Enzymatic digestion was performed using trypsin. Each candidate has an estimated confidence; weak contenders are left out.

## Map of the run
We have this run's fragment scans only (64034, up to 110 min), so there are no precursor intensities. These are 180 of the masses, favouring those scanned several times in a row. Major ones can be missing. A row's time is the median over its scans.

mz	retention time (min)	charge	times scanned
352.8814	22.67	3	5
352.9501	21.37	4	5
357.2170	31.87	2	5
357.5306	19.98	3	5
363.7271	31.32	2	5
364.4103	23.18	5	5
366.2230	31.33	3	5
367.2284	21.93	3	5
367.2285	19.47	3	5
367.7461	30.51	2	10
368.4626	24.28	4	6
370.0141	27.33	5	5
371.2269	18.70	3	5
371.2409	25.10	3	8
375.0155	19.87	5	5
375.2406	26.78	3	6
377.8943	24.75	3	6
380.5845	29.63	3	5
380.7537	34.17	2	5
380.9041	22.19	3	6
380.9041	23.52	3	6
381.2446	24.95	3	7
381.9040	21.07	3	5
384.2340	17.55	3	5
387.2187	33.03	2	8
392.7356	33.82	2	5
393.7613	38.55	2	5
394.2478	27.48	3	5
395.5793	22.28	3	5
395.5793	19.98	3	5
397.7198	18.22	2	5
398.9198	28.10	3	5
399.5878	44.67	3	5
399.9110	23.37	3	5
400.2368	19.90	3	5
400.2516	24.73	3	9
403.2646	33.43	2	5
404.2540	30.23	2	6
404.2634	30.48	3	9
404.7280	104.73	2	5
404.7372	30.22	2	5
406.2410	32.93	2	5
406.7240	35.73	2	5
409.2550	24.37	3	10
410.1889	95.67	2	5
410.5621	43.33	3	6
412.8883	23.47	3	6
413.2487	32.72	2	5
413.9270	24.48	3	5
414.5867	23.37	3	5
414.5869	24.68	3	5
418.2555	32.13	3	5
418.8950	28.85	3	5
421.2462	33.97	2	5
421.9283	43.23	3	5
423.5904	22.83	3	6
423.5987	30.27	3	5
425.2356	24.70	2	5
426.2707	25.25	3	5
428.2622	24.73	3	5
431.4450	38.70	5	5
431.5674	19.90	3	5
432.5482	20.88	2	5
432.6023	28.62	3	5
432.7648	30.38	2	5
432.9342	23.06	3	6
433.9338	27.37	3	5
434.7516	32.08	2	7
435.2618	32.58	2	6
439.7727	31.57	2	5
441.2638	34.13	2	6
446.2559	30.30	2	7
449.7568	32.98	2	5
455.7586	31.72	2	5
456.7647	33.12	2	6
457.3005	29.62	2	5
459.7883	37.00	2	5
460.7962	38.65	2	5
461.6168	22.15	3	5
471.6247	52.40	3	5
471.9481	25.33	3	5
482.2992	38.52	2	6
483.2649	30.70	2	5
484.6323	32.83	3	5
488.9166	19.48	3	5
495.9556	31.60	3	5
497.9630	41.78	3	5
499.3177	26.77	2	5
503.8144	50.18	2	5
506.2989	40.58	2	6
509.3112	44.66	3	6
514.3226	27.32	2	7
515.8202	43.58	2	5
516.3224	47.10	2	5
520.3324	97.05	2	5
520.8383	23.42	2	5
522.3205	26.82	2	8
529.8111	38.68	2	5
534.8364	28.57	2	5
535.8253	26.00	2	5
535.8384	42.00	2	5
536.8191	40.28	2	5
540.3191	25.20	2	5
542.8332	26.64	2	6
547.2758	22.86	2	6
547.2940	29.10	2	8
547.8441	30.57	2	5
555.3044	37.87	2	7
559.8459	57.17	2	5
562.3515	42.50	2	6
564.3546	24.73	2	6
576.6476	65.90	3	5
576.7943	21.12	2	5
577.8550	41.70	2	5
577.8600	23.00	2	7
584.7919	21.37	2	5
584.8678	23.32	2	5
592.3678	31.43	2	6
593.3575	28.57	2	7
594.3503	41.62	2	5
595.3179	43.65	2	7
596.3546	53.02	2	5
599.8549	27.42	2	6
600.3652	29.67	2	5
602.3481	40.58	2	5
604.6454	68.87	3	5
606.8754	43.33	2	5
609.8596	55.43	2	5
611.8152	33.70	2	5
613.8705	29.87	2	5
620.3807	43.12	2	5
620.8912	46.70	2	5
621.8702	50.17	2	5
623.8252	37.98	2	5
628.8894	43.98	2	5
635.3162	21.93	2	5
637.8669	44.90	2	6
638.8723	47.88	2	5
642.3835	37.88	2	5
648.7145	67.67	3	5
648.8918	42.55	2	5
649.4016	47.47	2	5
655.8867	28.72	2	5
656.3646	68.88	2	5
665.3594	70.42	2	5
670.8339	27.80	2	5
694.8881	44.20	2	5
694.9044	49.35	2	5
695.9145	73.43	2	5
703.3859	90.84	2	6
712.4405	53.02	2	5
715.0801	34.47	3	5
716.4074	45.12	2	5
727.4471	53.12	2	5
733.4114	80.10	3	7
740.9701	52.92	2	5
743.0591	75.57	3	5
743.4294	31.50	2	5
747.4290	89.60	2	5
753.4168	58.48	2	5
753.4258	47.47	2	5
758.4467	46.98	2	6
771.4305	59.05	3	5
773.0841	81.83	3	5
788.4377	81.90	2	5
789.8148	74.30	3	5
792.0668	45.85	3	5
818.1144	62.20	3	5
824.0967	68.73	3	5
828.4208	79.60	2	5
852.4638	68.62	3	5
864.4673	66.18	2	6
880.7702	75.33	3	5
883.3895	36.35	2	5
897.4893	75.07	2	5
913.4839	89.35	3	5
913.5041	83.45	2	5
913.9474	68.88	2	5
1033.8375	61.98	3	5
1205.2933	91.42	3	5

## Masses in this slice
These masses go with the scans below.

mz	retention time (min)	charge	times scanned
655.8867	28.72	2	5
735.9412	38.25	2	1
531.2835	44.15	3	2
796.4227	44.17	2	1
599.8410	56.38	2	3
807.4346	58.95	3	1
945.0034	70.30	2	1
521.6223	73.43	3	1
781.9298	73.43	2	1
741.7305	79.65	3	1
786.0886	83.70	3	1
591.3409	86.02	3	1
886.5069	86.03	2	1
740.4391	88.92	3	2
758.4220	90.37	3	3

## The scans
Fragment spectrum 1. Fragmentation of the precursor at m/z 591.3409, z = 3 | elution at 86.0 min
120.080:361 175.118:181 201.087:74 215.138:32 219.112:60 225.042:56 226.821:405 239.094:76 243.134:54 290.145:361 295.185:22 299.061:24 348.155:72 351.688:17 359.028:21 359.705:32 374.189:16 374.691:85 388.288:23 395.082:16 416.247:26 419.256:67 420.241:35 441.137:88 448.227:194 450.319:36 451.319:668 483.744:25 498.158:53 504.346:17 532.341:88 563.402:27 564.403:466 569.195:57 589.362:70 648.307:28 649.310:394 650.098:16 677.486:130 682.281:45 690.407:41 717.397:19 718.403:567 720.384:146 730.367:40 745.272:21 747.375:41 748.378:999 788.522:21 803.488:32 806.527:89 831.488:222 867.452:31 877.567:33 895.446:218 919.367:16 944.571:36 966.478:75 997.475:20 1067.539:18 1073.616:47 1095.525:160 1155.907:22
Interpreted peaks: 451.319 [y1]; 564.403 [y2]; 677.486 [y3]; 806.527 [y4]; 877.567 [y5]; 420.241 [b1]; 649.310 [b4]; 748.378 [b5]; 895.446 [b6]; 966.478 [b7]; 1095.525 [b8]; 788.522 [y4-H2O]; 730.367 [b5-H2O]; 720.384 [a5]; 867.452 [a6]; 201.087 [internal AE]; 215.138 [internal EL-CO]; 219.112 [internal FA]; 243.134 [internal EL]; 348.155 [internal FAE]; 120.080 [imm(F)]
Best candidate: [TMTpro]-DGDGVFAELLK[TMTpro]
P(correct): 99%

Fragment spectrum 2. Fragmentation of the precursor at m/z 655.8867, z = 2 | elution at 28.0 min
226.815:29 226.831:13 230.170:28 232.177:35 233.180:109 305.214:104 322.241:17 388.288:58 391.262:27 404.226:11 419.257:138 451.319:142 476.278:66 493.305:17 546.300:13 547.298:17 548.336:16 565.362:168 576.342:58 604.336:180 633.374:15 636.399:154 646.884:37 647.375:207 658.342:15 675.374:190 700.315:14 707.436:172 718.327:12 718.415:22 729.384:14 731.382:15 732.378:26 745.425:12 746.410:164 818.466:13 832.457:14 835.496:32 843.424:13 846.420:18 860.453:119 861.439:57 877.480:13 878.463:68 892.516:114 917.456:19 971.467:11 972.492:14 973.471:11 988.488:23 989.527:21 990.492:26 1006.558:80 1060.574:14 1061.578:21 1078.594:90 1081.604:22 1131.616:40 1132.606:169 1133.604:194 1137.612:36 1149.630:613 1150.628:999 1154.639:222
Interpreted peaks: 451.319 [y1]; 565.362 [y2]; 636.399 [y3]; 707.436 [y4]; 835.496 [y5]; 892.516 [y6]; 419.257 [b1]; 476.278 [b2]; 604.336 [b3]; 675.374 [b4]; 746.410 [b5]; 860.453 [b6]; 548.336 [y2-NH3]; 818.466 [y5-NH3]; 658.342 [b4-NH3]; 729.384 [b5-NH3]; 843.424 [b6-NH3]; 391.262 [a1]; 576.342 [a3]; 718.415 [a5]; 832.457 [a6]; 646.884 [precursor-H2O++]; 647.375 [precursor-NH3++]; 305.214 [whole tag]
Best candidate: [TMTpro]-NGQAANK[TMTpro]
P(correct): 99%

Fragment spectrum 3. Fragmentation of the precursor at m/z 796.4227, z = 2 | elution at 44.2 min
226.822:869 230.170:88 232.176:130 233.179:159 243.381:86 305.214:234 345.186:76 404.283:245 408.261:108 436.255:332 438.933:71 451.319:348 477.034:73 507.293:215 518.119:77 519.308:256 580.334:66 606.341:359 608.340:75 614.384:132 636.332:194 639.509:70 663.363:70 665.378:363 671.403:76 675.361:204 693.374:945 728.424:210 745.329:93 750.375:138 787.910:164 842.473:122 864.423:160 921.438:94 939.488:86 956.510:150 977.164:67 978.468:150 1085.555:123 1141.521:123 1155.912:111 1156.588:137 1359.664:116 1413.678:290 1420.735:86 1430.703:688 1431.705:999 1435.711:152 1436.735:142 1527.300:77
Interpreted peaks: 451.319 [y1]; 614.384 [y2]; 671.403 [y3]; 728.424 [y4]; 842.473 [y5]; 956.510 [y6]; 1085.555 [y7]; 1156.588 [y8]; 436.255 [b1]; 507.293 [b2]; 636.332 [b3]; 750.375 [b4]; 864.423 [b5]; 921.438 [b6]; 978.468 [b7]; 1141.521 [b8]; 939.488 [y6-NH3]; 408.261 [a1]; 608.340 [a3]; 787.910 [precursor-NH3++]; 305.214 [whole tag]
Best candidate: [TMTpro]-MAENNGGYK[TMTpro]
P(correct): 99%

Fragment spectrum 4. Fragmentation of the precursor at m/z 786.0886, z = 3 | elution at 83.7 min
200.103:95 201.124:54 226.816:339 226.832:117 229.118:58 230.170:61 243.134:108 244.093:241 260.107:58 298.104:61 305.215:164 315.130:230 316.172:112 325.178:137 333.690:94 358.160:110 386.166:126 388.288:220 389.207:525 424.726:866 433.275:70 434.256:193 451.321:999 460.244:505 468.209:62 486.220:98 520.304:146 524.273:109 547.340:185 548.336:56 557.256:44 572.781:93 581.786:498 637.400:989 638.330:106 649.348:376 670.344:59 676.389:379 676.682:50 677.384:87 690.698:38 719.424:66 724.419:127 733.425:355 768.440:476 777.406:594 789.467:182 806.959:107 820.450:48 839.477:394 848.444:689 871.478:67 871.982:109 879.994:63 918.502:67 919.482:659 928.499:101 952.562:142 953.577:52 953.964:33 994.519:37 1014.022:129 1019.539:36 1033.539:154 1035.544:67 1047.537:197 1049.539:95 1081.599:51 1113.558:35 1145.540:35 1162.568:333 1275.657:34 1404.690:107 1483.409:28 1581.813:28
Interpreted peaks: 451.321 [y1]; 637.400 [y2]; 768.440 [y3]; 839.477 [y4]; 952.562 [y5]; 1081.599 [y6]; 433.275 [b2]; 520.304 [b3]; 649.348 [b4]; 777.406 [b5]; 848.444 [b6]; 919.482 [b7]; 1047.537 [b8]; 1162.568 [b9]; 1275.657 [b10]; 1404.690 [b11]; 1145.540 [b9-NH3]; 820.450 [a6]; 1019.539 [a8]; 200.103 [internal QA]; 201.124 [internal DL-CO]; 229.118 [internal DL]; 243.134 [internal LE]; 244.093 [internal QD]; 315.130 [internal AQD]; 316.172 [internal IAM]; 358.160 [internal DLE]; 386.166 [internal AAQD]; 486.220 [internal QDLE]; 305.215 [whole tag]
Best candidate: [TMTpro]-AGSEQAAQDLEIAMWK[TMTpro]
P(correct): 99%

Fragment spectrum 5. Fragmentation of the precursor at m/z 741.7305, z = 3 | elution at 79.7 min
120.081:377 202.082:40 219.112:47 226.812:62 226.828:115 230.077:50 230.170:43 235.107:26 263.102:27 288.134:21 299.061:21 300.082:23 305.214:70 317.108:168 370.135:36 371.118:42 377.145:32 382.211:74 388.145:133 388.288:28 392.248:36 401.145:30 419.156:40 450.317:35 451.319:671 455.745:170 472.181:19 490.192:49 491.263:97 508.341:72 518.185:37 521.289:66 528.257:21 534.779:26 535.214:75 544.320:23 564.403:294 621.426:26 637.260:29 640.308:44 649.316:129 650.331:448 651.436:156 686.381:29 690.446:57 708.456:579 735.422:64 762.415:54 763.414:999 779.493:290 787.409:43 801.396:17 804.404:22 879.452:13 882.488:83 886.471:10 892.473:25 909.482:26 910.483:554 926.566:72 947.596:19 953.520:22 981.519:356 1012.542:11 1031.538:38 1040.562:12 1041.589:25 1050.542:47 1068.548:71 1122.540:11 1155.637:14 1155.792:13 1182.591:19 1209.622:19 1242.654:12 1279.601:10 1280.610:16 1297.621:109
Interpreted peaks: 451.319 [y1]; 564.403 [y2]; 651.436 [y3]; 708.456 [y4]; 779.493 [y5]; 926.566 [y6]; 1041.589 [y7]; 1155.637 [y8]; 1242.654 [y9]; 392.248 [b1]; 521.289 [b2]; 650.331 [b3]; 763.414 [b4]; 910.483 [b5]; 981.519 [b6]; 1068.548 [b7]; 1182.591 [b8]; 1297.621 [b9]; 690.446 [y4-H2O]; 892.473 [b5-H2O]; 1050.542 [b7-H2O]; 1279.601 [b9-H2O]; 735.422 [a4]; 882.488 [a5]; 953.520 [a6]; 1040.562 [a7]; 202.082 [internal SN]; 219.112 [internal FA]; 230.077 [internal ND]; 235.107 [internal DF-CO]; 263.102 [internal DF]; 317.108 [internal SND]; 377.145 [internal NDF]; 388.145 [internal ASND]; 120.081 [imm(F)]; 305.214 [whole tag]; 1280.610 [b9-H2O 13C]
Best candidate: [TMTpro]-SEELFASNDFAGSLK[TMTpro]
P(correct): 99%

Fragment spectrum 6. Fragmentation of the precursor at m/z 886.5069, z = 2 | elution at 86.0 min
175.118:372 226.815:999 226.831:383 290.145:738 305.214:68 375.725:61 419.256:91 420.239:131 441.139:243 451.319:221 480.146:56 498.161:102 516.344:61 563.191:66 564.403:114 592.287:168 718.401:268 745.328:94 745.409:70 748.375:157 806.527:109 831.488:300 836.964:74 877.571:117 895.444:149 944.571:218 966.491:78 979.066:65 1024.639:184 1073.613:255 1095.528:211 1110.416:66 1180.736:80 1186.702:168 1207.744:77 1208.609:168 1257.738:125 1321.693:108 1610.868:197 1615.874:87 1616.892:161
The same neutral mass as scan 1, at another charge and at about the same time. Recurring here: that scan's b5, b6, b7, b8, y1, y2, y4 and y5.
Interpreted peaks: 451.319 [y1]; 564.403 [y2]; 806.527 [y4]; 877.571 [y5]; 1024.639 [y6]; 1180.736 [y8]; 420.239 [b1]; 592.287 [b3]; 748.375 [b5]; 895.444 [b6]; 966.491 [b7]; 1095.528 [b8]; 1208.609 [b9]; 1321.693 [b10]; 305.214 [whole tag]
Best candidate: [TMTpro]-DGDGVFAELLK[TMTpro]
P(correct): 99%

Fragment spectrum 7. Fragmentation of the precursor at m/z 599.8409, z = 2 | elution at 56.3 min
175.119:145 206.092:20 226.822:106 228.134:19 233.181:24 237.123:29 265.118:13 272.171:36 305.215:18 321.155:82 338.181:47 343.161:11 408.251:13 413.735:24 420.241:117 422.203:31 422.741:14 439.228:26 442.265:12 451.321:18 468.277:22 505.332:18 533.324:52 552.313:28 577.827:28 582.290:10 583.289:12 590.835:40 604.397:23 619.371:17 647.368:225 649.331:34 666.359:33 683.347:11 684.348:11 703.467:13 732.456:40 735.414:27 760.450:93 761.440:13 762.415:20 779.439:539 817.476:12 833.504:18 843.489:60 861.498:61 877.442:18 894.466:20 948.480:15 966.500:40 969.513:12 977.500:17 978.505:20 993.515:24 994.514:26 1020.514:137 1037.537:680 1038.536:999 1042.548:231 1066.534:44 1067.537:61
Interpreted peaks: 175.119 [y1]; 338.181 [y2]; 439.228 [y3]; 552.313 [y4]; 666.359 [y5]; 779.439 [y6]; 420.241 [b1]; 533.324 [b2]; 647.368 [b3]; 760.450 [b4]; 861.498 [b5]; 321.155 [y2-NH3]; 422.203 [y3-NH3]; 649.331 [y5-NH3]; 762.415 [y6-NH3]; 843.489 [b5-H2O]; 505.332 [a2]; 619.371 [a3]; 732.456 [a4]; 833.504 [a5]; 590.835 [precursor-H2O++]; 442.265 [internal LNLT]; 305.215 [whole tag]
Best candidate: [TMTpro]-DLNLTYR
P(correct): 99%

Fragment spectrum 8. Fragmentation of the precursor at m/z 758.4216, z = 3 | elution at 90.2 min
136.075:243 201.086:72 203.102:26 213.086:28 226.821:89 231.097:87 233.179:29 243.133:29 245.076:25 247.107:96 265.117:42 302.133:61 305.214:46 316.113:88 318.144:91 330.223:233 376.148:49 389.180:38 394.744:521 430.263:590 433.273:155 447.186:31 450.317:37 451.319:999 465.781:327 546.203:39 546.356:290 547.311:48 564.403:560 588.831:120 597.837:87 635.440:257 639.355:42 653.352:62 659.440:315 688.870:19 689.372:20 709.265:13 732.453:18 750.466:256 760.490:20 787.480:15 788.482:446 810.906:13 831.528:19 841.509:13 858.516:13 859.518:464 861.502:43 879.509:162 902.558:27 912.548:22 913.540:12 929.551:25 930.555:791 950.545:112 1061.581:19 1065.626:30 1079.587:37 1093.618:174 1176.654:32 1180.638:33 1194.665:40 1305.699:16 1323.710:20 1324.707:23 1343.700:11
Interpreted peaks: 451.319 [y1]; 564.403 [y2]; 635.440 [y3]; 750.466 [y4]; 879.509 [y5]; 950.545 [y6]; 1079.587 [y7]; 1180.638 [y8]; 1343.700 [y9]; 433.273 [b1]; 546.356 [b2]; 659.440 [b3]; 788.482 [b4]; 859.518 [b5]; 930.555 [b6]; 1093.618 [b7]; 1194.665 [b8]; 1323.710 [b9]; 732.453 [y4-H2O]; 861.502 [y5-H2O]; 1061.581 [y7-H2O]; 841.509 [b5-H2O]; 912.548 [b6-H2O]; 1176.654 [b8-H2O]; 1305.699 [b9-H2O]; 760.490 [a4]; 831.528 [a5]; 902.558 [a6]; 1065.626 [a7]; 201.086 [internal EA]; 203.102 [internal TE-CO]; 213.086 [internal TE-H2O]; 231.097 [internal TE]; 243.133 [internal LE]; 245.076 [internal ED]; 247.107 [internal YT-H2O]; 265.117 [internal YT]; 302.133 [internal TEA]; 316.113 [internal AED]; 136.075 [imm(Y)]; 305.214 [whole tag]; 1324.707 [b9 13C]
Best candidate: [TMTpro]-QLLEAAYTEAEDALK[TMTpro]
P(correct): 99%

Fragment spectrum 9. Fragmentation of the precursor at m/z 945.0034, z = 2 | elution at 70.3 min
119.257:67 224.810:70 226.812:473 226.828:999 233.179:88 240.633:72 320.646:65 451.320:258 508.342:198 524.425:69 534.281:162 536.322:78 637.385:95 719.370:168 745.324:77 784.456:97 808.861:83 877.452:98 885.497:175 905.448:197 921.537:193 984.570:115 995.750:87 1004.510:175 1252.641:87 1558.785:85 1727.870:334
Interpreted peaks: 451.320 [y1]; 508.342 [y2]; 637.385 [y3]; 784.456 [y4]; 885.497 [y5]; 984.570 [y6]; 534.281 [b2]; 719.370 [b4]; 905.448 [b5]; 1004.510 [b6]; 1252.641 [b8]; 877.452 [a5]
Best candidate: [TMTpro]-NDANWVTFEGK[TMTpro]
P(correct): 99%

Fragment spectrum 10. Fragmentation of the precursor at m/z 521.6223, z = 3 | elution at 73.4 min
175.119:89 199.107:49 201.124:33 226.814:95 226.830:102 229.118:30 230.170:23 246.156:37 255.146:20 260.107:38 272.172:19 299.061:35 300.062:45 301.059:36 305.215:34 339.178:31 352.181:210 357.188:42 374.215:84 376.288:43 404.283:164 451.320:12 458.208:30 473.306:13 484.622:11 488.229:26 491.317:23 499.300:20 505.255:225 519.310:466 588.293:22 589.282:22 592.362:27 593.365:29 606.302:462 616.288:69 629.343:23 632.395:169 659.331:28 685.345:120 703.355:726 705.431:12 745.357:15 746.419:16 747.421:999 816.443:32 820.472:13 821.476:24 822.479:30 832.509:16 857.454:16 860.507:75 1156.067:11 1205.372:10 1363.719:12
Interpreted peaks: 175.119 [y1]; 246.156 [y2]; 374.215 [y3]; 505.255 [y4]; 606.302 [y5]; 703.355 [y6]; 352.181 [y6++]; 816.443 [y7]; 404.283 [b1]; 519.310 [b2]; 632.395 [b3]; 747.421 [b4]; 860.507 [b5]; 357.188 [y3-NH3]; 488.229 [y4-NH3]; 588.293 [y5-H2O]; 589.282 [y5-NH3]; 685.345 [y6-H2O]; 376.288 [a1]; 491.317 [a2]; 832.509 [a5]; 199.107 [internal PT]; 201.124 [internal DL-CO]; 229.118 [internal DL]; 260.107 [internal MQ]; 458.208 [internal PTMQ]; 305.215 [whole tag]
Best candidate: [TMTpro]-VDLDLPTMQAR
P(correct): 99%

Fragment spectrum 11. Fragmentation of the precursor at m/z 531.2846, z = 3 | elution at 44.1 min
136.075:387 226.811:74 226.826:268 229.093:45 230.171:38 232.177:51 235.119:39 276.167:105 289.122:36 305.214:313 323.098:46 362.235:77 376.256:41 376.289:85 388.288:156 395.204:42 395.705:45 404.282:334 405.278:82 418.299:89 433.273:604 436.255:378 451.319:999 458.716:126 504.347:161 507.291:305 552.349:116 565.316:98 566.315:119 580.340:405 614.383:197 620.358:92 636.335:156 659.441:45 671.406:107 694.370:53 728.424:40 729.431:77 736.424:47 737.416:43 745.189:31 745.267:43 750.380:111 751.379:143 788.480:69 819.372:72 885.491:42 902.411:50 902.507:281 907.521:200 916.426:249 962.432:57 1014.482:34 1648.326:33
Same neutral mass as scan 3, at another charge and at about the same time. The peaks in common include scan 3's b1, b2, b3, b4, y1, y2, y3 and y4.
Interpreted peaks: 451.319 [y1]; 614.383 [y2]; 671.406 [y3]; 728.424 [y4]; 436.255 [b1]; 507.291 [b2]; 636.335 [b3]; 750.380 [b4]; 229.093 [internal NGG]; 136.075 [imm(Y)]; 305.214 [whole tag]
Best candidate: [TMTpro]-MAENNGGYK[TMTpro]
P(correct): 99%

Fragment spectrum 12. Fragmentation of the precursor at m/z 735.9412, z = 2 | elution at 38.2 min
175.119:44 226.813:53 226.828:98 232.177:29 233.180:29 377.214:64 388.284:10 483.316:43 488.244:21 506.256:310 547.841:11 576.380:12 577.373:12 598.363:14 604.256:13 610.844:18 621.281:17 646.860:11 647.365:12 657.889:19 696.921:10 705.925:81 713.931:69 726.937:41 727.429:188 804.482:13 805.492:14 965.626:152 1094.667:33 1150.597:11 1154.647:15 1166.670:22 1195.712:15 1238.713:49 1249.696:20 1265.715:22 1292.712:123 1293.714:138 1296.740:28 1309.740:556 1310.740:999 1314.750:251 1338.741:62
Interpreted peaks: 175.119 [y1]; 377.214 [y3]; 506.256 [y4]; 621.281 [y5]; 965.626 [b3]; 1094.667 [b4]; 547.841 [b4++]; 1195.712 [b5]; 598.363 [b5++]; 488.244 [y4-H2O]; 604.256 [y5-NH3]; 726.937 [precursor-H2O++]; 727.429 [precursor-NH3++]
Best candidate: [TMTpro]-K[TMTpro]LDETTR
P(correct): 99%

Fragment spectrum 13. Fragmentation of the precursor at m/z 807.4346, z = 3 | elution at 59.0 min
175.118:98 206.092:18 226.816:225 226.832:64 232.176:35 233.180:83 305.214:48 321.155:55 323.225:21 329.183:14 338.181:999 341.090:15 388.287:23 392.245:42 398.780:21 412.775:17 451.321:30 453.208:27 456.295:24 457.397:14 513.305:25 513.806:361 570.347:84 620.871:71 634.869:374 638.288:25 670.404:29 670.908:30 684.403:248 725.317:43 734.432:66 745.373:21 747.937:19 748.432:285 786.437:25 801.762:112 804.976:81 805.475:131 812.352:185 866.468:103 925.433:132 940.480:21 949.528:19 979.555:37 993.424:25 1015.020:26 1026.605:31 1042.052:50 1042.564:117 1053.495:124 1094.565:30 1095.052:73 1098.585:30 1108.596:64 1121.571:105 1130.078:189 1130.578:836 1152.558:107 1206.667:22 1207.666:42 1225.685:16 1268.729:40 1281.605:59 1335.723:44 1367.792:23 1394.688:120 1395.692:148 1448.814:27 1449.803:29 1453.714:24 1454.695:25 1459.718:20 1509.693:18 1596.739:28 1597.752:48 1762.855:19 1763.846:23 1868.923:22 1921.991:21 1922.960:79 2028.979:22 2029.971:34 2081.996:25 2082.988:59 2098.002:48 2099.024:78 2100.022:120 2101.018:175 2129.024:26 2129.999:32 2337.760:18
Interpreted peaks: 175.118 [y1]; 338.181 [y2]; 453.208 [y3]; 638.288 [y5]; 725.317 [y6]; 812.352 [y7]; 925.433 [y8]; 1053.495 [y9]; 1152.558 [y10]; 1281.605 [y11]; 1394.688 [y12]; 1596.739 [y14]; 1015.020 [y15++]; 392.245 [b1]; 412.775 [b2++]; 456.295 [b3++]; 1026.605 [b4]; 513.806 [b4++]; 570.347 [b5++]; 1268.729 [b6]; 634.869 [b6++]; 1367.792 [b7]; 684.403 [b7++]; 748.432 [b8++]; 804.976 [b9++]; 1042.052 [b14++]; 321.155 [y2-NH3]; 801.762 [precursor-NH3+++]; 329.183 [internal QLS]; 305.214 [whole tag]; 805.475 [b9++ 13C]; 1395.692 [y12 13C]; 1597.752 [y14 13C]
Best candidate: [TMTpro]-SK[TMTpro]SDLEVQLSSNADYR
P(correct): 99%

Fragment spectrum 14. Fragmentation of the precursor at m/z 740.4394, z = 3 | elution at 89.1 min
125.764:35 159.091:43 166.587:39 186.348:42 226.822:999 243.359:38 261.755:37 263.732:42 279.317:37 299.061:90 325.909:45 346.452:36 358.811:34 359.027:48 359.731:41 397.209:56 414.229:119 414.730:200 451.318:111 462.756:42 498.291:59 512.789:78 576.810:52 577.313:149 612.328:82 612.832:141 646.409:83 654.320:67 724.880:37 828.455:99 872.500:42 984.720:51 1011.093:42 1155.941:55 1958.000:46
Interpreted peaks: none
Best candidate: none found

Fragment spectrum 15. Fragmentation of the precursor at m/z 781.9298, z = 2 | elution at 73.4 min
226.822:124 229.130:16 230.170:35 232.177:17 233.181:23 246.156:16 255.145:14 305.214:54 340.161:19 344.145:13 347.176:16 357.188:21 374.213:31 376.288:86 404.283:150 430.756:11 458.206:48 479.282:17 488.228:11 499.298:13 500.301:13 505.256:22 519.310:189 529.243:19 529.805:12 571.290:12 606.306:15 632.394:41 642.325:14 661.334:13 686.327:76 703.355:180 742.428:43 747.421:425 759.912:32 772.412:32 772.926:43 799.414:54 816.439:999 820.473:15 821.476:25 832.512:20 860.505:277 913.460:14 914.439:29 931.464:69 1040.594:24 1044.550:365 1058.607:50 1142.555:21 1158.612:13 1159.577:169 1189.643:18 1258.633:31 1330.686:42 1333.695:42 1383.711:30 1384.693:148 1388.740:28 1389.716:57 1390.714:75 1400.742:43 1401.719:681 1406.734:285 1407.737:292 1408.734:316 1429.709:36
The same neutral mass as scan 10, at another charge and at about the same time. Recurring here: that scan's b4, b5, y2, y3, y4, y5, y6 and y7.
Interpreted peaks: 246.156 [y2]; 374.213 [y3]; 505.256 [y4]; 606.306 [y5]; 703.355 [y6]; 816.439 [y7]; 931.464 [y8]; 1044.550 [y9]; 1159.577 [y10]; 404.283 [b1]; 519.310 [b2]; 632.394 [b3]; 747.421 [b4]; 860.505 [b5]; 1058.607 [b7]; 1189.643 [b8]; 1388.740 [b10]; 229.130 [y2-NH3]; 357.188 [y3-NH3]; 488.228 [y4-NH3]; 686.327 [y6-NH3]; 799.414 [y7-NH3]; 913.460 [y8-H2O]; 914.439 [y8-NH3]; 1142.555 [y10-NH3]; 571.290 [y10-H2O++]; 1040.594 [b7-H2O]; 376.288 [a1]; 832.512 [a5]; 772.926 [precursor-H2O++]; 344.145 [internal DLD]; 458.206 [internal PTMQ]; 529.243 [internal PTMQA]; 305.214 [whole tag]
Best candidate: [TMTpro]-VDLDLPTMQAR
P(correct): 99%

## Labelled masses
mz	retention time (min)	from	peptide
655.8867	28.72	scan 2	[TMTpro]-NGQAANK[TMTpro]
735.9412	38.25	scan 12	[TMTpro]-K[TMTpro]LDETTR
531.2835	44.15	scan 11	[TMTpro]-MAENNGGYK[TMTpro]
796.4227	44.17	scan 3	[TMTpro]-MAENNGGYK[TMTpro]
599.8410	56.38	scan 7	[TMTpro]-DLNLTYR
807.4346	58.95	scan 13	[TMTpro]-SK[TMTpro]SDLEVQLSSNADYR
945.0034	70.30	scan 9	[TMTpro]-NDANWVTFEGK[TMTpro]
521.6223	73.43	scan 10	[TMTpro]-VDLDLPTMQAR
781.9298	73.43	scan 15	[TMTpro]-VDLDLPTMQAR
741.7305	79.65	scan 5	[TMTpro]-SEELFASNDFAGSLK[TMTpro]
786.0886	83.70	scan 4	[TMTpro]-AGSEQAAQDLEIAMWK[TMTpro]
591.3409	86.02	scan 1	[TMTpro]-DGDGVFAELLK[TMTpro]
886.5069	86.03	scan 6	[TMTpro]-DGDGVFAELLK[TMTpro]
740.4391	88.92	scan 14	unassigned
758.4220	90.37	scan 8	[TMTpro]-QLLEAAYTEAEDALK[TMTpro]